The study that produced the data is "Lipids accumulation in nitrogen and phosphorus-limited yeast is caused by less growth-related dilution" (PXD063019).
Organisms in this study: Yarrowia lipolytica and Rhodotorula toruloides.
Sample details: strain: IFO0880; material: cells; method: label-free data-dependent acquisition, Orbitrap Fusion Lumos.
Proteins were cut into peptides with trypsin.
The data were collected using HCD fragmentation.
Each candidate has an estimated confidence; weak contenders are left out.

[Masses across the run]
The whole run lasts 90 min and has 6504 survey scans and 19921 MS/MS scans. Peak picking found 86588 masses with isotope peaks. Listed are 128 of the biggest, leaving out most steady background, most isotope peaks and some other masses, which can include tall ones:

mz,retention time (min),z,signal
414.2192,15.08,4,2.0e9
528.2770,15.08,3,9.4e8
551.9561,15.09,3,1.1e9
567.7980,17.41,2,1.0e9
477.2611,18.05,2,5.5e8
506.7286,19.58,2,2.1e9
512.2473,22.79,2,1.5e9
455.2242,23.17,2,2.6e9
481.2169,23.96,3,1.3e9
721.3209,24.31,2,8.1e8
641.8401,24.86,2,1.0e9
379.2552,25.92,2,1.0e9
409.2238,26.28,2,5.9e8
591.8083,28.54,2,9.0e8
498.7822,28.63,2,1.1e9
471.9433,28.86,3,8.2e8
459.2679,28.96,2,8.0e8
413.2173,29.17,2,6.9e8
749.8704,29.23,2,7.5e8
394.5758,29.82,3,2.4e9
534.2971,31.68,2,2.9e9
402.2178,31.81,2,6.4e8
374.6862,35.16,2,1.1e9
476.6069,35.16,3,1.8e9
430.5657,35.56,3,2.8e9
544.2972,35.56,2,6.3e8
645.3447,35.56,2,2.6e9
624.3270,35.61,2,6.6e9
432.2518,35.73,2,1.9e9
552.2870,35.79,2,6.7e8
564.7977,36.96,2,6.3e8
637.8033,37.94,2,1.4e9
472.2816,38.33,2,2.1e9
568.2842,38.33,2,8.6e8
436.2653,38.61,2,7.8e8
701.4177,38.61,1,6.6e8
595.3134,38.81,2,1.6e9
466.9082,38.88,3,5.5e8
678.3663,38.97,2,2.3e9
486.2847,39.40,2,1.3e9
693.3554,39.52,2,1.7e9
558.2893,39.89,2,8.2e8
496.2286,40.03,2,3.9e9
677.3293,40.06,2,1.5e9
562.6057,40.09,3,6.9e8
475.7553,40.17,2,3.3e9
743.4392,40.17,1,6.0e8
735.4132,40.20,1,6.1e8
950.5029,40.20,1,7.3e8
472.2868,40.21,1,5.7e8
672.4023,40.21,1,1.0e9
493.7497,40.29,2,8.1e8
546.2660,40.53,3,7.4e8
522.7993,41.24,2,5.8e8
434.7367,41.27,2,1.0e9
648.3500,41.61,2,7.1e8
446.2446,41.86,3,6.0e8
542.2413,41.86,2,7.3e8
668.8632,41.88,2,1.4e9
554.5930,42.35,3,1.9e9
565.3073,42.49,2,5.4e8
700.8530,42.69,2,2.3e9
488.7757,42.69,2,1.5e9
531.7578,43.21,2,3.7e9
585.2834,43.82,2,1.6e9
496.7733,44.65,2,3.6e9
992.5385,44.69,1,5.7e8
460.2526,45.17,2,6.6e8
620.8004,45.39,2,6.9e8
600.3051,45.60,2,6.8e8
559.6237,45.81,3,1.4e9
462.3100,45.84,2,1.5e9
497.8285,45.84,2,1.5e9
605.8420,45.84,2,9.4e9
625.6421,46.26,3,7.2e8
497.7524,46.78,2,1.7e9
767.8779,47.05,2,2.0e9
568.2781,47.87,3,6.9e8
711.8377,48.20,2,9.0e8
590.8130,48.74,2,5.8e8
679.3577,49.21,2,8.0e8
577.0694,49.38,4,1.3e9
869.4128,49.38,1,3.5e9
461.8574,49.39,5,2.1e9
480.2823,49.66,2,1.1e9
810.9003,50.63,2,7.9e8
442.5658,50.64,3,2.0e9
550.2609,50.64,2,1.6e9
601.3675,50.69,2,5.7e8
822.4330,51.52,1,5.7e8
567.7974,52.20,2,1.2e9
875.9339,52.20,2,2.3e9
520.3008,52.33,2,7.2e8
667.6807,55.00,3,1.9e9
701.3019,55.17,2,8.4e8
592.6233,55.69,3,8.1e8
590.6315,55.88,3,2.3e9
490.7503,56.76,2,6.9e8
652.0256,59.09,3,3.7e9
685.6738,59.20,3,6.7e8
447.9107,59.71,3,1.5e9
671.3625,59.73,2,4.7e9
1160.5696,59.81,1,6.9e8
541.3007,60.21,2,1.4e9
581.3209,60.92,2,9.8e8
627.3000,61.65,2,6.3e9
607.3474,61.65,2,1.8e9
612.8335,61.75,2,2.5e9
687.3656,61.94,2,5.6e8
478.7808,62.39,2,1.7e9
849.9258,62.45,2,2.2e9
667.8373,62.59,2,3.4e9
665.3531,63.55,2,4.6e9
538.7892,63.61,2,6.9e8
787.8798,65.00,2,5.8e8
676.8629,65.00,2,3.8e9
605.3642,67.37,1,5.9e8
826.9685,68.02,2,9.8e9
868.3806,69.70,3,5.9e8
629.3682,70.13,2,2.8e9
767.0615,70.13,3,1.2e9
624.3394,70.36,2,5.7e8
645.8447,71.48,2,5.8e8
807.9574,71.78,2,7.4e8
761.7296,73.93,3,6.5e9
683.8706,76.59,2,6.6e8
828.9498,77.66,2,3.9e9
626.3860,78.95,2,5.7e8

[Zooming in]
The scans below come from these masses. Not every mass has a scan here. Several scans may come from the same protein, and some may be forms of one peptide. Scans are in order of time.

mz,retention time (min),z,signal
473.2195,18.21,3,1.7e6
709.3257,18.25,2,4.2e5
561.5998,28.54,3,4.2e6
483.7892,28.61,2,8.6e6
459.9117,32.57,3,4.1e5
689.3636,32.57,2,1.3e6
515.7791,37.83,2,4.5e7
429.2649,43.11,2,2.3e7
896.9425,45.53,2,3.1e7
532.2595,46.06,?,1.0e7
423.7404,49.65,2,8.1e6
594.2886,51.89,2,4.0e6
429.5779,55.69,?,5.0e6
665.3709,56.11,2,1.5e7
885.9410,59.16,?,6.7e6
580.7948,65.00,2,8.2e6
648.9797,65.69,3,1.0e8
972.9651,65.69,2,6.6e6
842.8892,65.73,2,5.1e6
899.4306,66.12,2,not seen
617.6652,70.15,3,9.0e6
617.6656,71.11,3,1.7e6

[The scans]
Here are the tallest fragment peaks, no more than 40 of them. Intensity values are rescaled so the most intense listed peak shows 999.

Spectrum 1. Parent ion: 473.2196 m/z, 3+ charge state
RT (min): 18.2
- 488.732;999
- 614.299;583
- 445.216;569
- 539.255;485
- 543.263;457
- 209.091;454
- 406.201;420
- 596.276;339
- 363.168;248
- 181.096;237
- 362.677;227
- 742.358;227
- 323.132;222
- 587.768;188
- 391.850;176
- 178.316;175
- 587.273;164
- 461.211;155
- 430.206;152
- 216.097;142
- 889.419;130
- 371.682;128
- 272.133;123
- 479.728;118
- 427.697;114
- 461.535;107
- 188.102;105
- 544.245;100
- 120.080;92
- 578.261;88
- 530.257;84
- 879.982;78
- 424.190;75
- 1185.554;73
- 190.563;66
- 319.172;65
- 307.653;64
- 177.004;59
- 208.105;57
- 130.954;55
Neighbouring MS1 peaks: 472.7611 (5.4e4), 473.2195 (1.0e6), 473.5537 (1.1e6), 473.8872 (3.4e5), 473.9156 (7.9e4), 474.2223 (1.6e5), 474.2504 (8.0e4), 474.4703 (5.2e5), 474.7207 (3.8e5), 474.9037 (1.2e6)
Putative peptide: EPNTSFQAHSSGR
Confidence: confident
Also possible: n/a
Source protein: Exocyst complex component Sec8 (FGENESH: predicted gene_5.534, A0A0K3CDX6)
Peak assignments: 120.08 is imm(F), 188.10 is NT-CO internal, 209.09 is b2-H2O, 216.10 is NT internal, 272.13 is y5++, 307.65 is y6++, 319.17 is y3, 323.13 is b3-H2O, 362.68 is y7-H2O++, 363.17 is y7-NH3++, 371.68 is y7++, 406.20 is y4, 424.19 is QAHS internal, 430.21 is y12+++, 445.22 is y8++, 479.73 is y9-H2O++, 488.73 is y9++, 539.26 is y10++, 543.26 is y5, 587.27 is y11-H2O++, 587.77 is y11-NH3++, 596.28 is y11++, 614.30 is y6, 742.36 is y7, 889.42 is y8

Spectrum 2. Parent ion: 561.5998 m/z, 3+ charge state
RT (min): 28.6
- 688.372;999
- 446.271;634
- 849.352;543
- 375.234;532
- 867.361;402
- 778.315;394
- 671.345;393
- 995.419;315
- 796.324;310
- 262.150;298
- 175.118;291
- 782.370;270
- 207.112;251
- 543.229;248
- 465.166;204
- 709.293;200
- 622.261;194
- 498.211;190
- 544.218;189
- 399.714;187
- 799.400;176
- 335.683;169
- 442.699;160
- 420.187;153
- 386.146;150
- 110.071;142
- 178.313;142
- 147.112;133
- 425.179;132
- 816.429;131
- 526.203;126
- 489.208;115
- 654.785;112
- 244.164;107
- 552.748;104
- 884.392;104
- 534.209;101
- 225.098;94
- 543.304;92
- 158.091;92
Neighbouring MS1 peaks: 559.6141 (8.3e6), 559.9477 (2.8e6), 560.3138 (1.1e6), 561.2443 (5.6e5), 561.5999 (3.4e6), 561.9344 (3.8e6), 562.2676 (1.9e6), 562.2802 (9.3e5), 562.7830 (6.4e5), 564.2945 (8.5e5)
Putative peptide: SFSHYSSAQQNALSR
Confidence: confident
Also possible: n/a
Source protein: N2227-like protein-domain containing protein (AAT19DRAFT_8398, A0A2T0AH79)
Peak assignments: 110.07 is imm(H), 158.09 is y1-NH3, 175.12 is y1, 207.11 is a2, 225.10 is SH internal, 262.15 is y2, 335.68 is y6-H2O++, 375.23 is y3, 399.71 is y7-H2O++, 425.18 is b8-H2O++, 446.27 is y4, 489.21 is b9-H2O++, 498.21 is b9++, 622.26 is b5, 654.79 is b12++, 671.35 is y6-NH3, 688.37 is y6, 709.29 is b6, 778.32 is b7-H2O, 796.32 is b7, 799.40 is y7-NH3, 816.43 is y7, 849.35 is b8-H2O, 867.36 is b8, 995.42 is b9

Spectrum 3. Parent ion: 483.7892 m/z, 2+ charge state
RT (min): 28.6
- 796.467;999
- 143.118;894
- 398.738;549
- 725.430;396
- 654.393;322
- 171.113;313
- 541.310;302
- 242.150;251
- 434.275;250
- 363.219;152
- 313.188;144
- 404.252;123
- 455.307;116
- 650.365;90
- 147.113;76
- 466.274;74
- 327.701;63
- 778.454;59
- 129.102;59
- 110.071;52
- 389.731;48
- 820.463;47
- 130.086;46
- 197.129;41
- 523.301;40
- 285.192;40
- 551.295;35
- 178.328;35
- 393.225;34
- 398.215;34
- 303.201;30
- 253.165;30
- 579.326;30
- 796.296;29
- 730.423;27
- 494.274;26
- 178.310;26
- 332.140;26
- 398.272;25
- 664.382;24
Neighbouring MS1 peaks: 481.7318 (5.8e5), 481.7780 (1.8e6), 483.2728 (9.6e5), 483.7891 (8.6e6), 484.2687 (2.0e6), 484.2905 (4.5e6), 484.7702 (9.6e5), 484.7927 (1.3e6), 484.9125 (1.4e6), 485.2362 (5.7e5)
Putative peptide: GIAAIHTGVK
Confidence: confident
Also possible: n/a
Source protein: 2-methoxy-6-polyprenyl-1,4-benzoquinol methylase, mitochondrial (COQ5, A0A061B129)
Peak assignments: 110.07 is imm(H), 129.10 is y1-H2O, 130.09 is y1-NH3, 143.12 is a2, 147.11 is y1, 171.11 is b2, 242.15 is b3, 285.19 is y3-H2O, 303.20 is y3, 313.19 is b4, 327.70 is y6++, 363.22 is y7++, 389.73 is y8-H2O++, 393.23 is AAIH internal, 398.74 is y8++, 404.25 is y4, 523.30 is y5-H2O, 541.31 is y5, 654.39 is y6, 664.38 is b7, 725.43 is y7, 778.45 is y8-H2O, 796.47 is y8, 820.46 is b9

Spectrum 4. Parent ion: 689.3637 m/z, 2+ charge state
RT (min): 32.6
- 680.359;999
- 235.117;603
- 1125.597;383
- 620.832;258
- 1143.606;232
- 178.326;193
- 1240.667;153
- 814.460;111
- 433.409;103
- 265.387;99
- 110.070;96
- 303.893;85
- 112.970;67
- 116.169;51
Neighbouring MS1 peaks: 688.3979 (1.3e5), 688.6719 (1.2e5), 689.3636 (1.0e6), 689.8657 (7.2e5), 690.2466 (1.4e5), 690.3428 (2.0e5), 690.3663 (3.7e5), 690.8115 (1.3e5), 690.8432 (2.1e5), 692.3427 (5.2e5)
Putative peptide: HPTVEAALAAQNR
Confidence: probable
Also possible: n/a
Source protein: MutS domain V-domain containing protein (AAT19DRAFT_14548, A0A2T0A858)
Peak assignments: 110.07 is imm(H), 235.12 is b2, 620.83 is y12++, 680.36 is precursor-H2O++, 1125.60 is y11-H2O, 1143.61 is y11, 1240.67 is y12

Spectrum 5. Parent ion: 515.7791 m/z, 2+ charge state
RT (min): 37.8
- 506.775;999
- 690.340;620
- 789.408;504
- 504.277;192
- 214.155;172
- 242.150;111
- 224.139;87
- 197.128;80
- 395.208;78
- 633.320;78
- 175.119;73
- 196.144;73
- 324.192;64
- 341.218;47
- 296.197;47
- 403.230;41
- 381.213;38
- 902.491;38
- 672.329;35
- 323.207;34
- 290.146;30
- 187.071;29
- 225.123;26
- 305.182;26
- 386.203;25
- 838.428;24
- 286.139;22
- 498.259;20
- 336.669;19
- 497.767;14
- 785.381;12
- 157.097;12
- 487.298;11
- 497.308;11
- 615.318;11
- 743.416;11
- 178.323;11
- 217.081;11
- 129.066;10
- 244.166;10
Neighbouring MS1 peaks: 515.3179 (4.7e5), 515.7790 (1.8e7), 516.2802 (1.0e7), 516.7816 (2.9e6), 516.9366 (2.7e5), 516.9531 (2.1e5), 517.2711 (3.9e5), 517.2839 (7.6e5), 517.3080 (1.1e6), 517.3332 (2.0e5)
Putative peptide: QLVGETLDR
Confidence: confident
Also possible: n/a
Source protein: NEDD8-activating enzyme E1 regulatory subunit (AAT19DRAFT_9503, A0A2T0A2C8)
Peak assignments: 157.10 is VG internal, 175.12 is y1, 187.07 is GE internal, 214.16 is a2, 224.14 is b2-H2O, 225.12 is b2-NH3, 242.15 is b2, 286.14 is VGE internal, 290.15 is y2, 323.21 is b3-H2O, 324.19 is b3-NH3, 336.67 is y6-H2O++, 341.22 is b3, 381.21 is b4-NH3, 386.20 is y3-NH3, 395.21 is y7++, 403.23 is y3, 504.28 is y4, 506.78 is precursor-H2O++, 633.32 is y5, 672.33 is y6-H2O, 690.34 is y6, 789.41 is y7, 838.43 is b8-H2O, 902.49 is y8

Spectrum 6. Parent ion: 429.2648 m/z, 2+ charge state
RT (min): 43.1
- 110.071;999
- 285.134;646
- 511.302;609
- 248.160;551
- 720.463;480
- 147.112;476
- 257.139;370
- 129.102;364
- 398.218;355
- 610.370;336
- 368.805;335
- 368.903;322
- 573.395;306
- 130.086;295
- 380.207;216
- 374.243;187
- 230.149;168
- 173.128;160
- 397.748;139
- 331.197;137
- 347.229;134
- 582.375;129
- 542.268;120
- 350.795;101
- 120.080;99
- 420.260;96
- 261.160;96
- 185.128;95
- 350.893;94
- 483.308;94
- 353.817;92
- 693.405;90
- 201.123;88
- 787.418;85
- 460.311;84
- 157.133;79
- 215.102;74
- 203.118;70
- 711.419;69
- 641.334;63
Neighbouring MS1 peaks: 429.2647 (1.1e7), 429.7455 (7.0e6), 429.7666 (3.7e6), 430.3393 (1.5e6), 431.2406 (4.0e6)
Putative peptide: HFLLVTK
Confidence: confident
Also possible: n/a
Source protein: BY PROTMAP: gi|472582942|gb|EMS20604.1| Apa2p [Rhodosporidium toruloides NP11] gi|647396725|emb|CDR39191.1| RHTO0S04e02652g1_1 [Rhodosporidium toruloides] (FGENESH: predicted gene_9.250, A0A0K3CJB5)
Peak assignments: 110.07 is imm(H), 120.08 is imm(F), 129.10 is y1-H2O, 130.09 is y1-NH3, 147.11 is y1, 173.13 is VT-CO internal, 201.12 is VT internal, 230.15 is y2-H2O, 248.16 is y2, 257.14 is a2, 261.16 is FL internal, 285.13 is b2, 347.23 is y3, 374.24 is FLL internal, 380.21 is b3-H2O, 398.22 is b3, 420.26 is precursor-H2O++, 460.31 is y4, 483.31 is a4, 511.30 is b4, 573.40 is y5, 582.38 is a5, 610.37 is b5, 693.41 is b6-H2O, 711.42 is b6, 720.46 is y6

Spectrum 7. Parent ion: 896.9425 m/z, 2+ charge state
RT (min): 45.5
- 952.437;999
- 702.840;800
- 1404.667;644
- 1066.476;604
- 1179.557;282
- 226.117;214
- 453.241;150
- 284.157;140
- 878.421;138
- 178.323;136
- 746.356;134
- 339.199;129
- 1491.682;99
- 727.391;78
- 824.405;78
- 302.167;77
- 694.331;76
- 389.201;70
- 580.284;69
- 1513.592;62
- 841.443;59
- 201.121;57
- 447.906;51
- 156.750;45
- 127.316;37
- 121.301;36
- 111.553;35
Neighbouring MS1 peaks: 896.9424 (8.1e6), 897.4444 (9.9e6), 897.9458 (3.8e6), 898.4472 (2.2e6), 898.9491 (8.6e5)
Putative peptide: STLSPQLNPTSSGNAYR
Confidence: probable
Also possible: n/a
Source protein: Exocyst complex component Sec8 (FGENESH: predicted gene_5.534, A0A0K3CDX6)
Peak assignments: 201.12 is LS internal, 226.12 is PQ internal, 284.16 is b3-H2O, 302.17 is b3, 339.20 is PQL internal, 389.20 is b4, 453.24 is PQLN internal, 580.28 is y5, 694.33 is y13-NH3++, 702.84 is y13++, 727.39 is b7, 746.36 is y14++, 824.41 is b8-NH3, 841.44 is b8, 952.44 is y9, 1066.48 is y10, 1179.56 is y11, 1404.67 is y13, 1491.68 is y14

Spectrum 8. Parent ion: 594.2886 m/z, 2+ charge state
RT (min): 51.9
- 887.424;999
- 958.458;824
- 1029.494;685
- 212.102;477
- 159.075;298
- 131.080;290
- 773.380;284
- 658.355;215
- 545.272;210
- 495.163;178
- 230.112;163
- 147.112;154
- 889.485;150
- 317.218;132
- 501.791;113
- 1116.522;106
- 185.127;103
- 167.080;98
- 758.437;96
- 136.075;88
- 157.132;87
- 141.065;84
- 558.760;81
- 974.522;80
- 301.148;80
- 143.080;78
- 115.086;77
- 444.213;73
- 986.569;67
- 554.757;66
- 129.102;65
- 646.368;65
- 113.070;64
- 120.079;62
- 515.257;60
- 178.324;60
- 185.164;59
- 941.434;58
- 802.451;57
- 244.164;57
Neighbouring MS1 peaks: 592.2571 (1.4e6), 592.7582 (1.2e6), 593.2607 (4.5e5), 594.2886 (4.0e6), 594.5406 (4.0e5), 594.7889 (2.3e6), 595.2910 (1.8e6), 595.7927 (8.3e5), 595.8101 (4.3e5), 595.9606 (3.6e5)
Putative peptide: ASAANDLC(+125.05)GLK
Confidence: confident
Also possible: n/a
Source protein: MutS domain V-domain containing protein (AAT19DRAFT_14548, A0A2T0A858)
Peak assignments: 115.09 is AA-CO internal, 129.10 is y1-H2O, 131.08 is a2, 141.07 is b2-H2O, 143.08 is AA internal, 147.11 is y1, 159.08 is b2, 212.10 is b3-H2O, 230.11 is b3, 301.15 is b4, 317.22 is y3, 444.21 is y7++, 515.26 is y9++, 545.27 is y4, 658.36 is y5, 773.38 is y6, 887.42 is y7, 941.43 is y8-NH3, 958.46 is y8, 1029.49 is y9, 1116.52 is y10

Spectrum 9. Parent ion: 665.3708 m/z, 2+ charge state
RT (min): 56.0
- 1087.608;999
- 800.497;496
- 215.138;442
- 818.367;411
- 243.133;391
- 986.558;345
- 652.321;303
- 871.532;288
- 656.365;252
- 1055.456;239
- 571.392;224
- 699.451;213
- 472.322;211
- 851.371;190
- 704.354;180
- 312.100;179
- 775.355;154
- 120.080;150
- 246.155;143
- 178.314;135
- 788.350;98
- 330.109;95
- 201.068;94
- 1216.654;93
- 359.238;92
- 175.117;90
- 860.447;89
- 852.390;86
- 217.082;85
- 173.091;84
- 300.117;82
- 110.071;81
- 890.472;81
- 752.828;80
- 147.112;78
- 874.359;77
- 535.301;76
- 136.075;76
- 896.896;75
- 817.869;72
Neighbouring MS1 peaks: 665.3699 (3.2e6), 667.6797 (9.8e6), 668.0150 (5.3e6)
Putative peptide: LETDATQVLIAR
Confidence: confident
Also possible: n/a
Source protein: MutS domain V-domain containing protein (AAT19DRAFT_14548, A0A2T0A858)
Peak assignments: 173.09 is AT internal, 175.12 is y1, 215.14 is a2, 217.08 is TD internal, 243.13 is b2, 246.16 is y2, 359.24 is y3, 472.32 is y4, 535.30 is y10-H2O++, 571.39 is y5, 656.37 is precursor-H2O++, 699.45 is y6, 800.50 is y7, 871.53 is y8, 986.56 is y9, 1087.61 is y10, 1216.65 is y11

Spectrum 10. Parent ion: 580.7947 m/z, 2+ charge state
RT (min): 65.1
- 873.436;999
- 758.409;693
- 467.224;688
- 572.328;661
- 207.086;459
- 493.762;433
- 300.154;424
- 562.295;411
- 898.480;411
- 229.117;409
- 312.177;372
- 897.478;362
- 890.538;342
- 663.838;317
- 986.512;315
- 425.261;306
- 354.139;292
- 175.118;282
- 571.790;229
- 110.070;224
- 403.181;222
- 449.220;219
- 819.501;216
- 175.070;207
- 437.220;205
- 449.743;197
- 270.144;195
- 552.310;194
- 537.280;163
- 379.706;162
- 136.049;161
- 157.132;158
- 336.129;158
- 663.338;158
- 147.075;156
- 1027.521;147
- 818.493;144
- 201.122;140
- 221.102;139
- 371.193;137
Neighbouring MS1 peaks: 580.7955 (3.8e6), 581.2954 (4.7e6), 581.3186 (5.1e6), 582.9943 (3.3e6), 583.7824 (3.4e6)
Putative peptide: SSLDWFIHR
Confidence: confident
Also possible: n/a
Source protein: Exocyst complex component Sec8 (FGENESH: predicted gene_5.534, A0A0K3CDX6)
Peak assignments: 110.07 is imm(H), 147.08 is a2, 175.07 is b2, 175.12 is y1, 201.12 is SL internal, 229.12 is LD internal, 270.14 is b3-H2O, 312.18 is y2, 371.19 is y5-NH3++, 379.71 is y5++, 403.18 is b4, 425.26 is y3, 437.22 is y6++, 493.76 is y7++, 537.28 is y8++, 571.79 is precursor-H2O++, 572.33 is y4, 758.41 is y5, 873.44 is y6, 986.51 is y7

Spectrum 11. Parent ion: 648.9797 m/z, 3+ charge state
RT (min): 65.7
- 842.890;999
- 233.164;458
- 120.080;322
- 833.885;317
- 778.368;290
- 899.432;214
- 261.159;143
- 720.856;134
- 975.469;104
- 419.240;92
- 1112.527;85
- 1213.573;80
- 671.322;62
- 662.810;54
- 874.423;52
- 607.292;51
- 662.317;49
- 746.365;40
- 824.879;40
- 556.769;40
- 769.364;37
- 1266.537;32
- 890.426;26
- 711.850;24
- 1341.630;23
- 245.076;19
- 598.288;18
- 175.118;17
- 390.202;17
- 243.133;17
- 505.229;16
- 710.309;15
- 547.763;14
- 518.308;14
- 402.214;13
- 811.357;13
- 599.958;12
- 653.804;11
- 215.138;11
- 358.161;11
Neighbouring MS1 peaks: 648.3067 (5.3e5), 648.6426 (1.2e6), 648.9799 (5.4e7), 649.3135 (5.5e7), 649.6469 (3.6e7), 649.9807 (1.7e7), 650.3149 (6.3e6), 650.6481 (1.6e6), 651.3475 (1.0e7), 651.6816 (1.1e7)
Putative peptide: FLEDVQTHTQC(+125.05)VPFR
Confidence: confident
Also possible: n/a
Source protein: FGENESH: predicted gene_11.181 protein (FGENESH: predicted gene_11.181, A0A0K3CJI0)
Peak assignments: 120.08 is imm(F), 175.12 is y1, 215.14 is LE-CO internal, 233.16 is a2, 243.13 is LE internal, 245.08 is ED internal, 261.16 is b2, 358.16 is LED internal, 390.20 is b3, 402.21 is y3-NH3, 419.24 is y3, 505.23 is b4, 518.31 is y4, 547.76 is y8-H2O++, 556.77 is y8++, 598.29 is y9-H2O++, 599.96 is y14+++, 607.29 is y9++, 662.32 is y10-H2O++, 662.81 is y10-NH3++, 671.32 is y10++, 711.85 is y11-H2O++, 720.86 is y11++, 746.37 is y5, 769.36 is y12-H2O++, 778.37 is y12++, 833.89 is y13-H2O++, 842.89 is y13++, 874.42 is y6, 890.43 is y14-H2O++, 899.43 is y14++, 975.47 is y7, 1112.53 is y8, 1213.57 is y9, 1341.63 is y10

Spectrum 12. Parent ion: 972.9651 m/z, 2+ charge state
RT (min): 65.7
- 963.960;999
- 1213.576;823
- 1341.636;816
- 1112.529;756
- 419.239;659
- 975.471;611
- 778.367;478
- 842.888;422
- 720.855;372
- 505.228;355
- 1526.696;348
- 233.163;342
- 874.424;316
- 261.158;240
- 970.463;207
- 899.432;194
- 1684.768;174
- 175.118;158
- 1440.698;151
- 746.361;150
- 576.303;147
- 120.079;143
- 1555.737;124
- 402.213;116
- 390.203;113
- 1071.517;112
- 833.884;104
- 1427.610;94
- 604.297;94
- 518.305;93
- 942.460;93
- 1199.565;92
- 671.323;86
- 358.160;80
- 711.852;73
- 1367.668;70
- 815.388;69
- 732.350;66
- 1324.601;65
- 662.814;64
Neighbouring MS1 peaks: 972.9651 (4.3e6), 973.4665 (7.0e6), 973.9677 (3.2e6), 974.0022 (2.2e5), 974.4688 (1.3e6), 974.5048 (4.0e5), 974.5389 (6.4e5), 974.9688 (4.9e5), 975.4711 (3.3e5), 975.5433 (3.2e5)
The same neutral mass as scan 11, at another charge and at about the same time. Shared peaks include that scan's y8, y9, y10, y10++, y11++, y12++, y13++ and y14++.
Putative peptide: FLEDVQTHTQC(+125.05)VPFR
Confidence: confident
Also possible: n/a
Source protein: FGENESH: predicted gene_11.181 protein (FGENESH: predicted gene_11.181, A0A0K3CJI0)
Peak assignments: 120.08 is imm(F), 175.12 is y1, 233.16 is a2, 261.16 is b2, 358.16 is LED internal, 390.20 is b3, 402.21 is y3-NH3, 419.24 is y3, 505.23 is b4, 518.31 is y4, 576.30 is a5, 604.30 is b5, 662.81 is y10-NH3++, 671.32 is y10++, 711.85 is y11-H2O++, 720.86 is y11++, 732.35 is b6, 746.36 is y5, 778.37 is y12++, 815.39 is b7-H2O, 833.88 is y13-H2O++, 842.89 is y13++, 874.42 is y6, 899.43 is y14++, 942.46 is a8, 963.96 is precursor-H2O++, 970.46 is b8, 975.47 is y7, 1071.52 is b9, 1112.53 is y8, 1199.57 is b10, 1213.58 is y9, 1324.60 is y10-NH3, 1341.64 is y10, 1427.61 is b11, 1440.70 is y11, 1526.70 is b12, 1555.74 is y12, 1684.77 is y13

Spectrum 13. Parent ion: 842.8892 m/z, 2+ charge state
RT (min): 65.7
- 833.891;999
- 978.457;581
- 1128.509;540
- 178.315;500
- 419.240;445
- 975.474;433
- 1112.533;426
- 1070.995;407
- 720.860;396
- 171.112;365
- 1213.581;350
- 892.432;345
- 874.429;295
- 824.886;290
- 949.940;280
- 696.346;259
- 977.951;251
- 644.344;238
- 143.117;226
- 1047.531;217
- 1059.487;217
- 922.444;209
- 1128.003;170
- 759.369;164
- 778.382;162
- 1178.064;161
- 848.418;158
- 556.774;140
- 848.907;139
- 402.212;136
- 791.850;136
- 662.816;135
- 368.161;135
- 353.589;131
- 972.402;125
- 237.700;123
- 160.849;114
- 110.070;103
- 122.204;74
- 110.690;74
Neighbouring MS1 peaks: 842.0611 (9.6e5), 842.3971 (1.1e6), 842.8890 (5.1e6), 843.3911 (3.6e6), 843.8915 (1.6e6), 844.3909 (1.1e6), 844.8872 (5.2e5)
Against scan 12, the neutral mass is about 260.15 Da lighter. Shared peaks include that scan's y3, y6, y7, y8, y9, y11++ and y12++.
Putative peptide: EDVQTHTQC(+125.05)VPFR
Confidence: confident
Also possible: n/a
Source protein: FGENESH: predicted gene_11.181 protein (FGENESH: predicted gene_11.181, A0A0K3CJI0)
Peak assignments: 110.07 is imm(H), 402.21 is y3-NH3, 419.24 is y3, 556.77 is y8++, 662.82 is y10-NH3++, 720.86 is y11++, 778.38 is y12++, 833.89 is precursor-H2O++, 874.43 is y6, 975.47 is y7, 1112.53 is y8, 1213.58 is y9

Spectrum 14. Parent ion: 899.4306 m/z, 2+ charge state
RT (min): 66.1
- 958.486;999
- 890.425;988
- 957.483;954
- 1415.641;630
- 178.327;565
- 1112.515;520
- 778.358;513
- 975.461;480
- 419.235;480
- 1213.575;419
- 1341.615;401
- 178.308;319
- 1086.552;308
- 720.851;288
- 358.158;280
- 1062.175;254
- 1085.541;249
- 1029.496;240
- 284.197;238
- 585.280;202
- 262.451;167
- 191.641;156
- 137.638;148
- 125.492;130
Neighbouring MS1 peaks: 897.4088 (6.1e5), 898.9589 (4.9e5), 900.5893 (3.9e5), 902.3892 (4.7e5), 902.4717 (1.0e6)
Relative to scan 13, this peptide measures about 113.08 Da heavier. Shared peaks include that scan's y3, y7, y8, y9 and y11++.
Putative peptide: LEDVQTHTQC(+125.05)VPFR
Confidence: confident
Also possible: n/a
Source protein: FGENESH: predicted gene_11.181 protein (FGENESH: predicted gene_11.181, A0A0K3CJI0)
Peak assignments: 358.16 is b3, 419.24 is y3, 585.28 is b5, 720.85 is y11++, 778.36 is y12++, 890.43 is precursor-H2O++, 975.46 is y7, 1112.52 is y8, 1213.58 is y9, 1341.62 is y10

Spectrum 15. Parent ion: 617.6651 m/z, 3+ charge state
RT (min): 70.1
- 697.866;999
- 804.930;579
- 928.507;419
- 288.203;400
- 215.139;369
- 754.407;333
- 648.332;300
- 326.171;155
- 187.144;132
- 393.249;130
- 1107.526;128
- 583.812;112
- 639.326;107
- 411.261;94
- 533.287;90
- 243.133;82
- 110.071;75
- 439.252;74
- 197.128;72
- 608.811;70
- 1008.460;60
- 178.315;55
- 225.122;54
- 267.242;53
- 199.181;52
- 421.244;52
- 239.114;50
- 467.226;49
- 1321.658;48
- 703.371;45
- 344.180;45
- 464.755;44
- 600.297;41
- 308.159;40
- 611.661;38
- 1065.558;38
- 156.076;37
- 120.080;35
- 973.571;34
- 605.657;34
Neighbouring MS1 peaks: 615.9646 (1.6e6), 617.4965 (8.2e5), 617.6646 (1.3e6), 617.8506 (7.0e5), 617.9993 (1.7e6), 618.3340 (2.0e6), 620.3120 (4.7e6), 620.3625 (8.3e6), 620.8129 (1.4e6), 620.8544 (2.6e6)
Putative peptide: ELTIVETHPESIVDLR
Confidence: confident
Also possible: n/a
Source protein: NEDD8-activating enzyme E1 regulatory subunit (AAT19DRAFT_9503, A0A2T0A2C8)
Peak assignments: 110.07 is imm(H), 215.14 is a2, 225.12 is b2-H2O, 239.11 is TH internal, 243.13 is b2, 288.20 is y2, 326.17 is b3-H2O, 344.18 is b3, 439.25 is b4-H2O, 464.76 is y8++, 467.23 is VETH internal, 533.29 is y9++, 583.81 is y10++, 611.66 is precursor-H2O+++, 639.33 is y11-H2O++, 648.33 is y11++, 697.87 is y12++, 754.41 is y13++, 804.93 is y14++, 928.51 is y8, 1065.56 is y9

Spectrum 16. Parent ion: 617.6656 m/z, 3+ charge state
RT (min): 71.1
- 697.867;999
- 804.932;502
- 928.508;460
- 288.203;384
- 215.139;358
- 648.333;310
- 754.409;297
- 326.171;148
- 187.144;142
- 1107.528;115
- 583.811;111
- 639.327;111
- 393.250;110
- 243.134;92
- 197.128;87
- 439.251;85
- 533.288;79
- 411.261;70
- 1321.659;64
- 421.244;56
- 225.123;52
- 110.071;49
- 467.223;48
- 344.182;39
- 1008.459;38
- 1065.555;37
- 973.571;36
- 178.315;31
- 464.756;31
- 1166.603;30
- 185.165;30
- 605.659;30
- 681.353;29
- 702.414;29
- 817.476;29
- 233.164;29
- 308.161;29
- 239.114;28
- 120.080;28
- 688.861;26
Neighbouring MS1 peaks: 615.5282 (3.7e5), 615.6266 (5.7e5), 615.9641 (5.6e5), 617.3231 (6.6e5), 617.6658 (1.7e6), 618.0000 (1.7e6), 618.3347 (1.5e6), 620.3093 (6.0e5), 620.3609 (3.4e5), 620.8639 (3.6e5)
The same precursor as scan 15. Shared peaks include that scan's y8, y8++, y9++, y10++, y11++, y12++, y13++ and y14++.
Putative peptide: ELTIVETHPESIVDLR
Confidence: confident
Also possible: n/a
Source protein: NEDD8-activating enzyme E1 regulatory subunit (AAT19DRAFT_9503, A0A2T0A2C8)
Peak assignments: 110.07 is imm(H), 215.14 is a2, 225.12 is b2-H2O, 239.11 is TH internal, 243.13 is b2, 288.20 is y2, 326.17 is b3-H2O, 344.18 is b3, 439.25 is b4-H2O, 464.76 is y8++, 467.22 is VETH internal, 533.29 is y9++, 583.81 is y10++, 639.33 is y11-H2O++, 648.33 is y11++, 688.86 is y12-H2O++, 697.87 is y12++, 702.41 is y6, 754.41 is y13++, 804.93 is y14++, 928.51 is y8

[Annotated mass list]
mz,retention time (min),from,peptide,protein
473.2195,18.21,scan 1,EPNTSFQAHSSGR,Exocyst complex component Sec8 (A0A0K3CDX6)
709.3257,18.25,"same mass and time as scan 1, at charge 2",EPNTSFQAHSSGR,Exocyst complex component Sec8 (A0A0K3CDX6)
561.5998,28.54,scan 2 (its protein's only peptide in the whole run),SFSHYSSAQQNALSR,N2227-like protein-domain containing protein (A0A2T0AH79) (rests on one peptide)
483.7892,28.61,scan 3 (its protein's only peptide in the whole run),GIAAIHTGVK,COQ5 (rests on one peptide)
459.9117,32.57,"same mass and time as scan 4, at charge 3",HPTVEAALAAQNR,MutS domain V-domain containing protein (A0A2T0A858)
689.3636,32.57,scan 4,HPTVEAALAAQNR,MutS domain V-domain containing protein (A0A2T0A858)
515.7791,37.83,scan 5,QLVGETLDR,NEDD8-activating enzyme E1 regulatory subunit (A0A2T0A2C8)
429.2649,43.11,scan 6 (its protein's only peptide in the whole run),HFLLVTK,BY PROTMAP: gi|472582942|gb|EMS20604.1| Apa2p [Rhodosporidium toruloides NP11] gi|647396725|emb|CDR39191.1| RHTO0S04e02652g1_1 [Rhodosporidium toruloides] (A0A0K3CJB5) (rests on one peptide)
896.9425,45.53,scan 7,STLSPQLNPTSSGNAYR,Exocyst complex component Sec8 (A0A0K3CDX6)
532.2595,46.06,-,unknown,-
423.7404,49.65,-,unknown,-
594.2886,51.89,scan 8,ASAANDLC(+125.05)GLK,MutS domain V-domain containing protein (A0A2T0A858)
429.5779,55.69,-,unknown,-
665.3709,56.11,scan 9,LETDATQVLIAR,MutS domain V-domain containing protein (A0A2T0A858)
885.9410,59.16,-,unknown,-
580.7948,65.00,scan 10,SSLDWFIHR,Exocyst complex component Sec8 (A0A0K3CDX6)
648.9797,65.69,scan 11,FLEDVQTHTQC(+125.05)VPFR,FGENESH: predicted gene_11.181 protein (A0A0K3CJI0)
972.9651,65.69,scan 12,FLEDVQTHTQC(+125.05)VPFR,FGENESH: predicted gene_11.181 protein (A0A0K3CJI0)
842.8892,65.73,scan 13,EDVQTHTQC(+125.05)VPFR,FGENESH: predicted gene_11.181 protein (A0A0K3CJI0)
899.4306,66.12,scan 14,LEDVQTHTQC(+125.05)VPFR,FGENESH: predicted gene_11.181 protein (A0A0K3CJI0)
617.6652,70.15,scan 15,ELTIVETHPESIVDLR,NEDD8-activating enzyme E1 regulatory subunit (A0A2T0A2C8)
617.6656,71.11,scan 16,ELTIVETHPESIVDLR,NEDD8-activating enzyme E1 regulatory subunit (A0A2T0A2C8)

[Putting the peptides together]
- Scans 1, 7 and 10: 3 peptides of Exocyst complex component Sec8 (FGENESH: predicted gene_5.534, A0A0K3CDX6). These scans cover residues 336-352, 528-540 and 1162-1170 of its 1472 residues.
- Scans 4, 8 and 9: 3 peptides of MutS domain V-domain containing protein (AAT19DRAFT_14548, A0A2T0A858). These scans cover residues 505-515, 725-736 and 787-799 of its 1025 residues.
- Scans 5, 15 and 16: 2 peptides of NEDD8-activating enzyme E1 regulatory subunit (AAT19DRAFT_9503, A0A2T0A2C8). These scans cover residues 186-201 and 393-401 of its 599 residues.
- Scans 11, 12, 13 and 14: 3 peptides of FGENESH: predicted gene_11.181 protein (FGENESH: predicted gene_11.181, A0A0K3CJI0). These scans cover residues 80-94 of its 217 residues.